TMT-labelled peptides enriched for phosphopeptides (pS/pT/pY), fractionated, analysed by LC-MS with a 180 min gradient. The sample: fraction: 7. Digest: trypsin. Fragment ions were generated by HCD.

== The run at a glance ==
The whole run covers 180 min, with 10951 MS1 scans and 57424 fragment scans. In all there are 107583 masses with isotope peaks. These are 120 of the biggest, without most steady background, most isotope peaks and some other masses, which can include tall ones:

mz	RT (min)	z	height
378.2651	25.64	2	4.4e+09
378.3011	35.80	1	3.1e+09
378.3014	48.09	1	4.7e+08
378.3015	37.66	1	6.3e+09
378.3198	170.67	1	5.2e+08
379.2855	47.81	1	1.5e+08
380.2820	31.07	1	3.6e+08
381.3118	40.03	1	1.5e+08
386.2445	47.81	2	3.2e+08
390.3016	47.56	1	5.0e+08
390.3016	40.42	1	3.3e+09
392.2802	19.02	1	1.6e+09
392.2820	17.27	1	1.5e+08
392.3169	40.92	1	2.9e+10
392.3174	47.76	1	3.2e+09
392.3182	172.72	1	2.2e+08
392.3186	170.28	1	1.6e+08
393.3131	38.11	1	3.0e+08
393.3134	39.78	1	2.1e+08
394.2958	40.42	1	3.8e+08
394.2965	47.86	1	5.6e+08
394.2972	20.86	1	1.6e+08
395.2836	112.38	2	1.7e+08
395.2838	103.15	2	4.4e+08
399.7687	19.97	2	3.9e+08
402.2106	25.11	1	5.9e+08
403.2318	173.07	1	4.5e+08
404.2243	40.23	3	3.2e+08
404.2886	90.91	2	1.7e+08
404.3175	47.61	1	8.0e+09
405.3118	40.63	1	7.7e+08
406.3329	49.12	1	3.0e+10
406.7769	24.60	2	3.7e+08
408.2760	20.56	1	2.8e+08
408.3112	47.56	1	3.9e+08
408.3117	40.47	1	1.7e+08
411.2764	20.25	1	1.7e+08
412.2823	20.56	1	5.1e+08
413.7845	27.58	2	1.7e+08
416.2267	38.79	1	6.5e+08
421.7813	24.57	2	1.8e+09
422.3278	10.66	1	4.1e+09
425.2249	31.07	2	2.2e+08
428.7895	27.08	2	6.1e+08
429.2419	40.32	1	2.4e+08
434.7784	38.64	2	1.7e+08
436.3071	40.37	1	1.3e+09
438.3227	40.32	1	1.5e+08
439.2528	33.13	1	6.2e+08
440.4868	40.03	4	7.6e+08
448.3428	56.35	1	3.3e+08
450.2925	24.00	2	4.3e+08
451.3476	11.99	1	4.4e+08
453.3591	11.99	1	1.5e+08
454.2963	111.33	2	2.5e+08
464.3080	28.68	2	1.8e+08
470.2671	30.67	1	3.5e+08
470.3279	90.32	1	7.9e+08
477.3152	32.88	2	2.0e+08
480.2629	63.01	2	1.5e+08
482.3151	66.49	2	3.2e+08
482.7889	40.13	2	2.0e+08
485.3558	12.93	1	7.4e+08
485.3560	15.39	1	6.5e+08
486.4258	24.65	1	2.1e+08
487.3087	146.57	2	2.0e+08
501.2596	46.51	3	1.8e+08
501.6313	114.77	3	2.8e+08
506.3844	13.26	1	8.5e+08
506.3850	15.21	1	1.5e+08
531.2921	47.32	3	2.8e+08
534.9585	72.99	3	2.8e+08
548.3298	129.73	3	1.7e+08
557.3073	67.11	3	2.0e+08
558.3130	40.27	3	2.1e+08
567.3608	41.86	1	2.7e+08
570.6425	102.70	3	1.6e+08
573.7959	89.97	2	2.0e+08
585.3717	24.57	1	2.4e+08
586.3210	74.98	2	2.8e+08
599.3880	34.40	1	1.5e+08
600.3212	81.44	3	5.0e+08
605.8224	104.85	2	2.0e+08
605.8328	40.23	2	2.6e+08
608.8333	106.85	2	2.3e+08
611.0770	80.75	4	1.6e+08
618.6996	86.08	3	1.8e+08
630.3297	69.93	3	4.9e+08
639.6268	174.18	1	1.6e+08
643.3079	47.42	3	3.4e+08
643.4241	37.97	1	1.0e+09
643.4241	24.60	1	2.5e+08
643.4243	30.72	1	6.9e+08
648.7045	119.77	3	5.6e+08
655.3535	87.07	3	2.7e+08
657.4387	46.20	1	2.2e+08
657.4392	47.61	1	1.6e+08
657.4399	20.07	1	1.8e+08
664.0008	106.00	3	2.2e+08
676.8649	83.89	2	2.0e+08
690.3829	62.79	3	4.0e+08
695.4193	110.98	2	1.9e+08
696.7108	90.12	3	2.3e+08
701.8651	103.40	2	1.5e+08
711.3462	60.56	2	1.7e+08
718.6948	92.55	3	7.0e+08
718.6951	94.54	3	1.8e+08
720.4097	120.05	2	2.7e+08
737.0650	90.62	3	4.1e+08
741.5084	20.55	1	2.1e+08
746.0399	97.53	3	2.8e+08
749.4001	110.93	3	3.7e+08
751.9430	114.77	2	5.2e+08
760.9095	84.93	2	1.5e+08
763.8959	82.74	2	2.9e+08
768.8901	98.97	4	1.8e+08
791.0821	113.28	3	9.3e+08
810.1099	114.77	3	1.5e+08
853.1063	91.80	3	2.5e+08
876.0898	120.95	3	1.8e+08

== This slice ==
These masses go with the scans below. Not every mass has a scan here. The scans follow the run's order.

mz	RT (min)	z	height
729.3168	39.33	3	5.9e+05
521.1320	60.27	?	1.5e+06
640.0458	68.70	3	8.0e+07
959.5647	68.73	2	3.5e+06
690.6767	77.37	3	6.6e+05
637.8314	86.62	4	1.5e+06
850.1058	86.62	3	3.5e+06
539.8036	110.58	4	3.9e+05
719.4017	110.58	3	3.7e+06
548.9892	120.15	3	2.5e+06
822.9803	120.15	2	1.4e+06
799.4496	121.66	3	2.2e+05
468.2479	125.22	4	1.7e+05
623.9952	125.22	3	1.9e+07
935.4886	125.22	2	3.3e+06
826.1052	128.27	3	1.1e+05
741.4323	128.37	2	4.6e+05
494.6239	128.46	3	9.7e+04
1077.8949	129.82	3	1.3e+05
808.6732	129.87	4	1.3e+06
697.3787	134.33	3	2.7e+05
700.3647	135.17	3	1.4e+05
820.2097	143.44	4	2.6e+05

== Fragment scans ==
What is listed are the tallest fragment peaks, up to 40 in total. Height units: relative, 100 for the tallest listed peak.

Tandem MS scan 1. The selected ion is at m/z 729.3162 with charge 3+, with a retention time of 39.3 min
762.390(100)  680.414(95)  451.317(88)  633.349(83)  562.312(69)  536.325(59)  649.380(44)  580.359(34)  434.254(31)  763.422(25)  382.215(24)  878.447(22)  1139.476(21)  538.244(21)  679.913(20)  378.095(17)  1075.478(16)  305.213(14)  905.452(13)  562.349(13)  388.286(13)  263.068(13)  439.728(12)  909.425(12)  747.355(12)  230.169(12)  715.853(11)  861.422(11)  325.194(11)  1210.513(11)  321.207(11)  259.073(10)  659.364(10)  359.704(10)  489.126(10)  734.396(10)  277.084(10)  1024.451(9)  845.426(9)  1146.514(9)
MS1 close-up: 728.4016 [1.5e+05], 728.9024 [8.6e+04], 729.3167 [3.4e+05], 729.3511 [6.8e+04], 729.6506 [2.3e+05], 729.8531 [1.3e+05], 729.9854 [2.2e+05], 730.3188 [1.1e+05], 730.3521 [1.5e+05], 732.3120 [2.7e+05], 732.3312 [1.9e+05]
Proposed peptide: (tmtpro)-EQAEM(ox)DDADNS(ph)EK(tmtpro), very high, 99%
Fragment matches:
mz,ion
451.317,y1
580.359,y2
747.355,y3
434.254,b1
562.312,b2
633.349,b3
762.390,b4
909.425,b5
1024.451,b6
1139.476,b7
1210.513,b8
562.349,y2-H2O
649.380,y3-H3PO4
325.194,y3-H3PO4++
763.422,y4-H3PO4
382.215,y4-H3PO4++
878.447,y5-H3PO4
439.728,y5-H3PO4++
845.426,b5-CH4SO
1075.478,b7-CH4SO
1146.514,b8-CH4SO
734.396,a4
259.073,int(EM(ox)-H2O)
263.068,int(M(ox)D)
277.084,int(EM(ox))
378.095,int(M(ox)DD)
305.213,whole tag

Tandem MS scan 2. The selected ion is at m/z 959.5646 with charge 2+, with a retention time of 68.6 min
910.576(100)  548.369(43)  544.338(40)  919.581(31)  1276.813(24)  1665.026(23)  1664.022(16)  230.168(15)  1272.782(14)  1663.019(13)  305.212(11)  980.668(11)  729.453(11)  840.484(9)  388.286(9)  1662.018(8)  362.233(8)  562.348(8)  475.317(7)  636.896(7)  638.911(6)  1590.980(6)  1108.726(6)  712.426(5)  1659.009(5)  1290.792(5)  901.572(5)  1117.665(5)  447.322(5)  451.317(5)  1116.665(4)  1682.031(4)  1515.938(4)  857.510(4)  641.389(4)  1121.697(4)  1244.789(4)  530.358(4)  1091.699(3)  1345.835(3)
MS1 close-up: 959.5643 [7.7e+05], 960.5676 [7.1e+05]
Proposed peptide: (tmtpro)-GLS(ph)PAQK(tmtpro)PK(tmtpro), very high, 99%
Fragment matches:
mz,ion
451.317,y1
548.369,y2
980.668,y3
1108.726,y4
1276.813,y6
638.911,y6++
362.233,b1
475.317,b2
530.358,y2-H2O
1091.699,y4-NH3
1345.835,y7-H3PO4
544.338,b3-H3PO4
641.389,b4-H3PO4
712.426,b5-H3PO4
840.484,b6-H3PO4
1272.782,b7-H3PO4
636.896,b7-H3PO4++
447.322,a2
910.576,precursor-H3PO4++
729.453,int(PAQK(tmtpro))
305.212,whole tag

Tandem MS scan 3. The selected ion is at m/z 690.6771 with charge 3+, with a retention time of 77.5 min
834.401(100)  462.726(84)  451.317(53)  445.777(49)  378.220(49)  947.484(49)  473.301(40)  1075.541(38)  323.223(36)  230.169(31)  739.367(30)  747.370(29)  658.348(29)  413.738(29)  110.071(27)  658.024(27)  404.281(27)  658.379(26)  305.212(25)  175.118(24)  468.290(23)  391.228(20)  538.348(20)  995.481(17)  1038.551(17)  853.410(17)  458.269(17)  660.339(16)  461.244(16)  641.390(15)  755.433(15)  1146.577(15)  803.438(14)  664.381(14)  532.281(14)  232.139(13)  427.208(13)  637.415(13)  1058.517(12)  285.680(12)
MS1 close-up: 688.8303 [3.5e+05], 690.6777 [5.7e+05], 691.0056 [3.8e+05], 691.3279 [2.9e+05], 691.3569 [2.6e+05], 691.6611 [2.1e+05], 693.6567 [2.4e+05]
Proposed peptide: (tmtpro)-VS(ph)PANAAQISSQATANR, very high, 99%
Fragment matches:
mz,ion
175.118,y1
461.244,y4
532.281,y5
660.339,y6
747.370,y7
834.401,y8
947.484,y9
1075.541,y10
1146.577,y11
404.281,b1
739.367,b4
853.410,b5
995.481,b7
1058.517,y10-NH3
473.301,b2-H3PO4
641.390,b4-H3PO4
755.433,b5-H3PO4
658.024,precursor-H3PO4+++
305.212,whole tag

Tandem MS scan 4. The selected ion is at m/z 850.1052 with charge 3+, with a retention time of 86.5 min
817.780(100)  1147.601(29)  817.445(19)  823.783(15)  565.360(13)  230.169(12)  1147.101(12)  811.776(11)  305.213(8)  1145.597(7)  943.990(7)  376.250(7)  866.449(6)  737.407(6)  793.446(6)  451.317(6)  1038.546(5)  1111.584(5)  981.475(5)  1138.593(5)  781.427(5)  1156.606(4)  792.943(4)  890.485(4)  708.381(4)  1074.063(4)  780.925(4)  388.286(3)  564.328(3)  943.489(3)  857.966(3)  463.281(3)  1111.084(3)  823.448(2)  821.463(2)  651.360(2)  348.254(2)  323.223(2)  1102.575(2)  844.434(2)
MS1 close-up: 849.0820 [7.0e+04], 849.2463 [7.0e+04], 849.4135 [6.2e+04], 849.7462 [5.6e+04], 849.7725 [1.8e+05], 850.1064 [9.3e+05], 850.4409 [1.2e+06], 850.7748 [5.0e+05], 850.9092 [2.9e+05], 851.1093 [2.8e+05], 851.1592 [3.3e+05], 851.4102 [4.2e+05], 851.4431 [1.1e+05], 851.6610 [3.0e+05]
Proposed peptide: (tmtpro)-ASTSGLS(ph)FK(tmtpro)DEGDNK(tmtpro), very high, 99%
Fragment matches:
mz,ion
451.317,y1
565.360,y2
737.407,y4
866.449,y5
981.475,y6
780.925,y8++
376.250,b1
463.281,b2
564.328,b3
651.360,b4
708.381,b5
821.463,b6
890.485,b7-H3PO4
792.943,b10-H3PO4++
943.489,b13-H3PO4++
348.254,a1
817.445,precursor-H3PO4+++
844.434,precursor-NH3+++
305.213,whole tag
781.427,y8++ M+1
793.446,b10-H3PO4++ M+1

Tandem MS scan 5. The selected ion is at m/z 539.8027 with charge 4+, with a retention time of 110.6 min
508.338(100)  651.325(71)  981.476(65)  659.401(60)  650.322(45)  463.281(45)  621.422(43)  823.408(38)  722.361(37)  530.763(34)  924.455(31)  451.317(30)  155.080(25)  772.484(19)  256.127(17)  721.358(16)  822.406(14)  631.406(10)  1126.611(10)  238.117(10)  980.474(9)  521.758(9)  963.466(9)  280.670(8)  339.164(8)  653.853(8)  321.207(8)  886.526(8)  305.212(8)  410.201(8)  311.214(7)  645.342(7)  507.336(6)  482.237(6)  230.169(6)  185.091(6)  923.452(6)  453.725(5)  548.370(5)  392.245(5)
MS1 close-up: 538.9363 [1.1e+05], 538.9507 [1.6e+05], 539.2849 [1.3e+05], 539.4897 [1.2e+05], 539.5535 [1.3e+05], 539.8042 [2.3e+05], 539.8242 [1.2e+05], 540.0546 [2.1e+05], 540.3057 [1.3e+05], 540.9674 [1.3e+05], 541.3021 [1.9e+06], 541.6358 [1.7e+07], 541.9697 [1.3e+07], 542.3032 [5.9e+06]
Proposed peptide: (tmtpro)-SAPVINNGS(ph)PTILGK(tmtpro), high, 90% or (tmtpro)-SAPVINNGSPT(ph)ILGK(tmtpro), very low, 10%
Fragment matches (best match):
mz,ion
451.317,y1
508.338,y2
621.422,y3
311.214,y3++
392.245,b1
463.281,b2
659.401,b4
772.484,b5
886.526,b6
1126.611,b9-H3PO4
631.406,a4
305.212,whole tag

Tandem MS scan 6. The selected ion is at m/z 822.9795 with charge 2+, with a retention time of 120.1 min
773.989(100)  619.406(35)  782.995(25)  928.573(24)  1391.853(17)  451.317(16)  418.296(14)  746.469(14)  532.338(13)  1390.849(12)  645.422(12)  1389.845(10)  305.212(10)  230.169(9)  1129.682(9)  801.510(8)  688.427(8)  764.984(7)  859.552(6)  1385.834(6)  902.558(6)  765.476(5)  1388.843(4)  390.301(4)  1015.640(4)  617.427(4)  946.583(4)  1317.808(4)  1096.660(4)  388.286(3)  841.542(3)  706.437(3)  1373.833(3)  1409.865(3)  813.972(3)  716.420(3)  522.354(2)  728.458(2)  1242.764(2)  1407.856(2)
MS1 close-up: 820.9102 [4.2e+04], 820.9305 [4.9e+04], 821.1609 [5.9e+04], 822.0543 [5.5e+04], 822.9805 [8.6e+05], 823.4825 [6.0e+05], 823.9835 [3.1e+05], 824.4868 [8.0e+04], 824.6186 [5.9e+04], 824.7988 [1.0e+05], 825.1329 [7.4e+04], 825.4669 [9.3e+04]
Proposed peptide: (tmtpro)-LNLTLS(ph)PAK(tmtpro), very high, 99%
Fragment matches:
mz,ion
451.317,y1
522.354,y2
619.406,y3
418.296,b1
532.338,b2
645.422,b3
746.469,b4
859.552,b5
688.427,y4-H3PO4
801.510,y5-H3PO4
902.558,y6-H3PO4
1015.640,y7-H3PO4
1129.682,y8-H3PO4
728.458,b4-H2O
841.542,b5-H2O
928.573,b6-H3PO4
1096.660,b8-H3PO4
390.301,a1
617.427,a3
773.989,precursor-H3PO4++
813.972,precursor-H2O++
305.212,whole tag

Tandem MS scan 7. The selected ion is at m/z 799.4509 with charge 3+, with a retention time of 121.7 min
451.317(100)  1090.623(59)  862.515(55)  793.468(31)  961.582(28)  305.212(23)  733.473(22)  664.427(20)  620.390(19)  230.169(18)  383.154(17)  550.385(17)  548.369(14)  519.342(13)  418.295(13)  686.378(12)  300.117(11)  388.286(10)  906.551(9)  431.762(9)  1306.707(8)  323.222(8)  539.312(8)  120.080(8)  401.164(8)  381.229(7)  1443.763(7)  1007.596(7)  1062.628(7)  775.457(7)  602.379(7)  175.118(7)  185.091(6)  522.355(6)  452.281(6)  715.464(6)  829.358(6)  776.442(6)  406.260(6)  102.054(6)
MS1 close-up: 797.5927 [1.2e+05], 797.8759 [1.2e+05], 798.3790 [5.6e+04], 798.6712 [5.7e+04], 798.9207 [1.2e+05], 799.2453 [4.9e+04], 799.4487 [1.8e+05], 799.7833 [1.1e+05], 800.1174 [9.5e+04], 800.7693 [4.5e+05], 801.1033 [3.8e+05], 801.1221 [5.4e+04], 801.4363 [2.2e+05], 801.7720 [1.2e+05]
Proposed peptide: (tmtpro)-TITLEVEPSDTIENVK(tmtpro), very high, 99%
Fragment matches:
mz,ion
451.317,y1
550.385,y2
664.427,y3
793.468,y4
906.551,y5
1007.596,y6
1306.707,y9
406.260,b1
519.342,b2
620.390,b3
733.473,b4
862.515,b5
961.582,b6
1090.623,b7
775.457,y4-H2O
776.442,y4-NH3
602.379,b3-H2O
715.464,b4-H2O
1062.628,a7
185.091,int(PS)
300.117,int(PSD)
401.164,int(PSDT)
102.054,Imm-E
305.212,whole tag

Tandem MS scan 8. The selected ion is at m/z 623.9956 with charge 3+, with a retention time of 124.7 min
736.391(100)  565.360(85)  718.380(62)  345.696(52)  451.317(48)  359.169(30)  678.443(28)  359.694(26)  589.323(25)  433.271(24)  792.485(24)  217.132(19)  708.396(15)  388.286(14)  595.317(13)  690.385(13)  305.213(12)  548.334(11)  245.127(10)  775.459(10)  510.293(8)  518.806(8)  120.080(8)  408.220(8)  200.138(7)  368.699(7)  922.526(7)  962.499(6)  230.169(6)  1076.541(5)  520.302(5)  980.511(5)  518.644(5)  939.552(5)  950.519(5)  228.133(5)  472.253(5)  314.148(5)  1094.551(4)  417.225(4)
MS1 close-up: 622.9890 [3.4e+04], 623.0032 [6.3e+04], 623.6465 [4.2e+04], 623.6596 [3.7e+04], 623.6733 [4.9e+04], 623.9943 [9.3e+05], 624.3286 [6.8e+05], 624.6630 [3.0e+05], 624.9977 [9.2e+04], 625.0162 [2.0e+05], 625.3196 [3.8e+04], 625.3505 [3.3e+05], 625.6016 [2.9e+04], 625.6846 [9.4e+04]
Proposed peptide: (tmtpro)-QSS(ph)FPFNLNK(tmtpro), high, 95%
Fragment matches:
mz,ion
451.317,y1
565.360,y2
678.443,y3
792.485,y4
939.552,y5
518.806,y6++
433.271,b1
520.302,b2
548.334,y2-NH3
775.459,y4-NH3
922.526,y5-NH3
510.293,y6-NH3++
589.323,b3-H3PO4
736.391,b4-H3PO4
980.511,b6-H3PO4
1094.551,b7-H3PO4
200.138,int(NL-CO)
217.132,int(FP-CO)
228.133,int(NL)
245.127,int(FP)
359.169,int(PFN)
472.253,int(PFNL)
120.080,Imm-F
305.213,whole tag

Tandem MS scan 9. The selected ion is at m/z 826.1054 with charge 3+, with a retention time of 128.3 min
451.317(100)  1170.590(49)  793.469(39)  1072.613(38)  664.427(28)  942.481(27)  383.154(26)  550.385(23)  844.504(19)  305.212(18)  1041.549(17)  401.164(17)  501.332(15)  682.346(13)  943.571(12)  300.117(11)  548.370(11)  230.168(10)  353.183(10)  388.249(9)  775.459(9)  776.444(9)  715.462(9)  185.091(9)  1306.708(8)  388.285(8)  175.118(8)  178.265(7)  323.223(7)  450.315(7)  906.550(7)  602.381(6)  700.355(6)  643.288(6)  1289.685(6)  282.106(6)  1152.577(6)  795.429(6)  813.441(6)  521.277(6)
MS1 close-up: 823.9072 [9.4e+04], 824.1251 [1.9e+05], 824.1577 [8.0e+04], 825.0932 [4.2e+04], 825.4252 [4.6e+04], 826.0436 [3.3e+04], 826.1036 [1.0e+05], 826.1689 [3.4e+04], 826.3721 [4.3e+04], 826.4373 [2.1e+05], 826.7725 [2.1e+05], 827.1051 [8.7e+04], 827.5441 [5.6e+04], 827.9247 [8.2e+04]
Relative to scan 7, the neutral mass is about 79.96 Da heavier. Shared peaks include scan 7's y1, y2, y3, y4, y5 and y9. Shifted by that mass: scan 7's b3 to 700.355, b4 to 813.441, b5 to 942.481, b6 to 1041.549, b7 to 1170.590.
Proposed peptide: (tmtpro)-T(ph)ITLEVEPSDTIENVK(tmtpro), very high, 99%
Fragment matches:
mz,ion
451.317,y1
550.385,y2
664.427,y3
793.469,y4
906.550,y5
1306.708,y9
700.355,b3
813.441,b4
942.481,b5
1041.549,b6
1170.590,b7
775.459,y4-H2O
776.444,y4-NH3
1289.685,y9-NH3
501.332,b2-H3PO4
602.381,b3-H3PO4
682.346,b3-H2O
715.462,b4-H3PO4
795.429,b4-H2O
844.504,b5-H3PO4
943.571,b6-H3PO4
1072.613,b7-H3PO4
1152.577,b7-H2O
185.091,int(PS)
282.106,int(PSD-H2O)
300.117,int(PSD)
401.164,int(PSDT)
643.288,int(PSDTIE)
305.212,whole tag

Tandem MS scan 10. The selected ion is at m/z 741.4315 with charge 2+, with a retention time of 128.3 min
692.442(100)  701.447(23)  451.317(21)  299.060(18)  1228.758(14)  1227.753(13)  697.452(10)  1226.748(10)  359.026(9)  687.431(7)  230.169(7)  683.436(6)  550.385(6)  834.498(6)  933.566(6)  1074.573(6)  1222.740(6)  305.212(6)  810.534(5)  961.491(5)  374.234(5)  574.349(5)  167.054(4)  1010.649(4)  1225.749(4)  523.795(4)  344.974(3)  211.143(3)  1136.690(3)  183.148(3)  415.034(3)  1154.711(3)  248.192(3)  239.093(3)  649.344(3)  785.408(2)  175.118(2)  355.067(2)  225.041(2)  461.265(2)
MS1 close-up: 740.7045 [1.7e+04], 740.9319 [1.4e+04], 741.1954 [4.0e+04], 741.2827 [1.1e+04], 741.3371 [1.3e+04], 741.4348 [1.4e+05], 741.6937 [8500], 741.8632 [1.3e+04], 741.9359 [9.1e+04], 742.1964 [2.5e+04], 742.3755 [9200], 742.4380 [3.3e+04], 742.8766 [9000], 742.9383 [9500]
Proposed peptide: (tmtpro)-S(ph)SLLFVK(tmtpro), very high, 98%
Fragment matches:
mz,ion
451.317,y1
550.385,y2
697.452,y3
810.534,y4
1010.649,y6
785.408,b4
461.265,b2-H3PO4
574.349,b3-H3PO4
687.431,b4-H3PO4
834.498,b5-H3PO4
933.566,b6-H3PO4
692.442,precursor-H3PO4++
305.212,whole tag

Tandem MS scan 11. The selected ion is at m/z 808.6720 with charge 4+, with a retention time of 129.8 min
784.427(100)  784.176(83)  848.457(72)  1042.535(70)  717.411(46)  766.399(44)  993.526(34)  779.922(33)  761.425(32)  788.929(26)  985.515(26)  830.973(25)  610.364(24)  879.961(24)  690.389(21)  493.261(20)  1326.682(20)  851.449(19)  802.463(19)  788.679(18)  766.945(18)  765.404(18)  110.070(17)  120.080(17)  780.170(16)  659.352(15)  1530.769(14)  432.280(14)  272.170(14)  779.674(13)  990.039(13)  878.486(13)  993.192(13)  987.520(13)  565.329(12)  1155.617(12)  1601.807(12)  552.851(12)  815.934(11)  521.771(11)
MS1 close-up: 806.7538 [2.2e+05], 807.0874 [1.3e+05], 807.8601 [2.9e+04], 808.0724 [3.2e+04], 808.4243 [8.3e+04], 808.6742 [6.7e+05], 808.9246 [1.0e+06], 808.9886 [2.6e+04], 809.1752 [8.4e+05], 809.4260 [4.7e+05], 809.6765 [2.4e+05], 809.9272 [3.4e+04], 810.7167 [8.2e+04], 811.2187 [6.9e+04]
Proposed peptide: (tmtpro)-K(tmtpro)GS(ph)LQDVDVAGFGNLGHSASFLAPR, very high, 98%
Fragment matches:
mz,ion
272.170,y2
690.389,y6
761.425,y7
848.457,y8
985.515,y9
493.261,y9++
1042.535,y10
521.771,y10++
1155.617,y11
1326.682,y13
1530.769,y15
1601.807,y16
659.352,b6++
766.399,b8++
815.934,b9++
851.449,b10++
879.961,b11++
432.280,b3-H3PO4++
552.851,b5-H3PO4++
610.364,b6-H3PO4++
717.411,b8-H3PO4++
766.945,b9-H3PO4++
802.463,b10-H3PO4++
830.973,b11-H3PO4++
990.039,b14-H3PO4++
784.176,precursor-H3PO4++++
110.070,Imm-H
120.080,Imm-F
784.427,precursor-H3PO4++++ M+1

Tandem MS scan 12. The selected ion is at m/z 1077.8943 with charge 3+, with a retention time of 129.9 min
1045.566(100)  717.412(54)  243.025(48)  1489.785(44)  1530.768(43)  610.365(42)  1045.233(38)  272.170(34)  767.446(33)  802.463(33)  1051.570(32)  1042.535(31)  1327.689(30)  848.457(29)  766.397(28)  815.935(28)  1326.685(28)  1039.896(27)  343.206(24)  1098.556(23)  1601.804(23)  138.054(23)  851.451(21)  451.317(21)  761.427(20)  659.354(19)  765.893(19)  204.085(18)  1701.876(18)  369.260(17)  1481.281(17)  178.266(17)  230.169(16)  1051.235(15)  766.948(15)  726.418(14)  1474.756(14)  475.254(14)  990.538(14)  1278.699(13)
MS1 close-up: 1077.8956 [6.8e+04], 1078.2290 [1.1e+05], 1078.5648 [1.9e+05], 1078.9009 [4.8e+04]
The same neutral mass as scan 11, at another charge and at about the same time. Recurring here: that scan's b10++, y2, y7, y8, y10, y13, y15 and y16.
Proposed peptide: (tmtpro)-K(tmtpro)GS(ph)LQDVDVAGFGNLGHSASFLAPR, high, 85%
Fragment matches:
mz,ion
272.170,y2
343.206,y3
761.427,y7
848.457,y8
1042.535,y10
1326.685,y13
1530.768,y15
765.893,y15++
1601.804,y16
369.260,b1++
659.354,b6++
766.397,b8++
815.935,b9++
1701.876,b10
851.451,b10++
610.365,b6-H3PO4++
717.412,b8-H3PO4++
766.948,b9-H3PO4++
802.463,b10-H3PO4++
1045.233,precursor-H3PO4+++
1045.566,precursor-H3PO4+++ M+1
1327.689,y13 M+1

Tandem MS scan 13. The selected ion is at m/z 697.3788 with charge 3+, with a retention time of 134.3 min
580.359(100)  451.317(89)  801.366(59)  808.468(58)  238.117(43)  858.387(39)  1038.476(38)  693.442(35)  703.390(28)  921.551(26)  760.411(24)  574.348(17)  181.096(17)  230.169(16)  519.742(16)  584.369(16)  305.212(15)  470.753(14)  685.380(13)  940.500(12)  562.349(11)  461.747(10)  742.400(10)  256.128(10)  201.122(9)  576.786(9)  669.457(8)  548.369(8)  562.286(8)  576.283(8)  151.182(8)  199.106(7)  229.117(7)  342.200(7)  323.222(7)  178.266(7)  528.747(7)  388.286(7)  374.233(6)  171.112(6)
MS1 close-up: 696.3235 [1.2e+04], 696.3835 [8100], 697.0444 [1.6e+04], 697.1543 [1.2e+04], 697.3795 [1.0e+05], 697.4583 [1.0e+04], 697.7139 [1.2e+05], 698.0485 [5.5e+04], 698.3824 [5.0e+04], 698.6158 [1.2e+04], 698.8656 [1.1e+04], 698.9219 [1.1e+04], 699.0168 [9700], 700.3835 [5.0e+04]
Proposed peptide: (tmtpro)-SS(ph)LEGPTILDIEK(tmtpro), low, 50% or (tmtpro)-S(ph)SLEGPTILDIEK(tmtpro), low, 50%
Fragment matches (best match):
mz,ion
451.317,y1
580.359,y2
693.442,y3
808.468,y4
921.551,y5
801.366,b4
858.387,b5
562.349,y2-H2O
574.348,b3-H3PO4
703.390,b4-H3PO4
760.411,b5-H3PO4
1038.476,b7-H2O
171.112,int(PT-CO)
181.096,int(PT-H2O)
199.106,int(PT)
201.122,int(LD-CO)
229.117,int(LD)
238.117,int(GPT-H2O)
256.128,int(GPT)
342.200,int(ILD)
305.212,whole tag

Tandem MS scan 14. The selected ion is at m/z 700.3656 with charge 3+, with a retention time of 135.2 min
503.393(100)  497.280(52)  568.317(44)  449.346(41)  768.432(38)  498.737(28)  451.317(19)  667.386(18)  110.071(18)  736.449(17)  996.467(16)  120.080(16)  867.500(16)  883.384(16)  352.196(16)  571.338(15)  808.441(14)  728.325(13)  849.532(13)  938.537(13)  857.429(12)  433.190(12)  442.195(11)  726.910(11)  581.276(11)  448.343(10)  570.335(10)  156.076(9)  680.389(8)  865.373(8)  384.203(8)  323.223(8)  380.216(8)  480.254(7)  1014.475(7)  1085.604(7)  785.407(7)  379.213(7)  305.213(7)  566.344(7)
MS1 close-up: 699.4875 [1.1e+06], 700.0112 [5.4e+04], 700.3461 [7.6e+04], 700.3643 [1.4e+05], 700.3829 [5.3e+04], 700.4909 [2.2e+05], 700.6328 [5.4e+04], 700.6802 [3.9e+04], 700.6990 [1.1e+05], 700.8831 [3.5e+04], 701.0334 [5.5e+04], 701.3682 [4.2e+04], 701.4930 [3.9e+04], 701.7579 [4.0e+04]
Proposed peptide: (tmtpro)-SS(ph)GPTSLFAVTVAPPGAR, low, 45% or (tmtpro)-S(ph)SGPTSLFAVTVAPPGAR, very low, 30% or (tmtpro)-SSGPT(ph)SLFAVTVAPPGAR, very low, 15%
Fragment matches (best match):
mz,ion
497.280,y5
568.317,y6
667.386,y7
768.432,y8
867.500,y9
938.537,y10
1085.604,y11
1014.475,b7
480.254,y5-NH3
883.384,b6-H2O
996.467,b7-H2O
120.080,Imm-F
305.213,whole tag

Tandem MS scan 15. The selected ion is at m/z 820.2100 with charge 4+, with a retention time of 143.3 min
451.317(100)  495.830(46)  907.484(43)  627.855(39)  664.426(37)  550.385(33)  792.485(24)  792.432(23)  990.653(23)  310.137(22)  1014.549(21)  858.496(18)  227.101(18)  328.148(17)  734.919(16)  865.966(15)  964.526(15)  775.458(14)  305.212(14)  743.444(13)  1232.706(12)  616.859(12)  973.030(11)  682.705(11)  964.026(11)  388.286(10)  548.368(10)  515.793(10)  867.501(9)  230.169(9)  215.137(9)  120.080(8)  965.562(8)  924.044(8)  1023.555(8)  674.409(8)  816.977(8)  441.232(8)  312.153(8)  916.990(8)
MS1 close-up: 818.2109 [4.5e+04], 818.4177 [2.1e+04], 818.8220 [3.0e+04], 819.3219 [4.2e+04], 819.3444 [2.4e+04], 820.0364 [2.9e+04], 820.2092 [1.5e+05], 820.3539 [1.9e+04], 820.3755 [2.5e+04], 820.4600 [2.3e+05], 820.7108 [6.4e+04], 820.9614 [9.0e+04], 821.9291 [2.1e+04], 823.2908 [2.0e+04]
Proposed peptide: (tmtpro)-GK(tmtpro)LT(ph)PSPVDFTITPETLQNVK(tmtpro), high, 85% or (tmtpro)-GK(tmtpro)LTPS(ph)PVDFTITPETLQNVK(tmtpro), very low, 10%
Fragment matches (best match):
mz,ion
451.317,y1
550.385,y2
664.426,y3
792.485,y4
1232.706,y8
616.859,y8++
734.919,b8++
792.432,b9++
865.966,b10++
973.030,b12++
1023.555,b13++
775.458,y4-NH3
990.653,b4-H3PO4
495.830,b4-H3PO4++
627.855,b6-H2O++
743.444,b9-H3PO4++
816.977,b10-H3PO4++
867.501,b11-H3PO4++
907.484,b11-H2O++
924.044,b12-H3PO4++
964.026,b12-H2O++
964.526,b12-NH3++
1014.549,b13-H2O++
215.137,int(TI)
227.101,int(PE)
310.137,int(TPE-H2O)
312.153,int(PVD)
328.148,int(TPE)
441.232,int(ITPE)
120.080,Imm-F
305.212,whole tag

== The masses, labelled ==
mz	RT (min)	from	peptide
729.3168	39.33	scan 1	(tmtpro)-EQAEM(ox)DDADNS(ph)EK(tmtpro)
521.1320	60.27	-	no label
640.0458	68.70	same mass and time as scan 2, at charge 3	(tmtpro)-GLS(ph)PAQK(tmtpro)PK(tmtpro)
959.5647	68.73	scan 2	(tmtpro)-GLS(ph)PAQK(tmtpro)PK(tmtpro)
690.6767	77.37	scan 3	(tmtpro)-VS(ph)PANAAQISSQATANR
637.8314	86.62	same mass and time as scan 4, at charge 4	(tmtpro)-ASTSGLS(ph)FK(tmtpro)DEGDNK(tmtpro)
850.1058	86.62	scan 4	(tmtpro)-ASTSGLS(ph)FK(tmtpro)DEGDNK(tmtpro)
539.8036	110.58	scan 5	(tmtpro)-SAPVINNGS(ph)PTILGK(tmtpro) (site uncertain)
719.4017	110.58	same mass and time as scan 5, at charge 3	(tmtpro)-SAPVINNGS(ph)PTILGK(tmtpro) (site uncertain)
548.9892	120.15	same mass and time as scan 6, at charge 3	(tmtpro)-LNLTLS(ph)PAK(tmtpro)
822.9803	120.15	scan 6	(tmtpro)-LNLTLS(ph)PAK(tmtpro)
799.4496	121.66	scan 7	(tmtpro)-TITLEVEPSDTIENVK(tmtpro)
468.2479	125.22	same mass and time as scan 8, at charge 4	(tmtpro)-QSS(ph)FPFNLNK(tmtpro)
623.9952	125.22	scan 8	(tmtpro)-QSS(ph)FPFNLNK(tmtpro)
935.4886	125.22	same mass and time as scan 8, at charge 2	(tmtpro)-QSS(ph)FPFNLNK(tmtpro)
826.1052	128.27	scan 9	(tmtpro)-T(ph)ITLEVEPSDTIENVK(tmtpro)
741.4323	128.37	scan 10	(tmtpro)-S(ph)SLLFVK(tmtpro)
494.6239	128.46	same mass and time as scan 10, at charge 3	(tmtpro)-S(ph)SLLFVK(tmtpro)
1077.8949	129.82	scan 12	(tmtpro)-K(tmtpro)GS(ph)LQDVDVAGFGNLGHSASFLAPR
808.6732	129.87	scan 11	(tmtpro)-K(tmtpro)GS(ph)LQDVDVAGFGNLGHSASFLAPR
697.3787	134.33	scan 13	(tmtpro)-SS(ph)LEGPTILDIEK(tmtpro) (site uncertain)
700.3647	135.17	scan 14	(tmtpro)-SS(ph)GPTSLFAVTVAPPGAR (site uncertain)
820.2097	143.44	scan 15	(tmtpro)-GK(tmtpro)LT(ph)PSPVDFTITPETLQNVK(tmtpro) (site uncertain)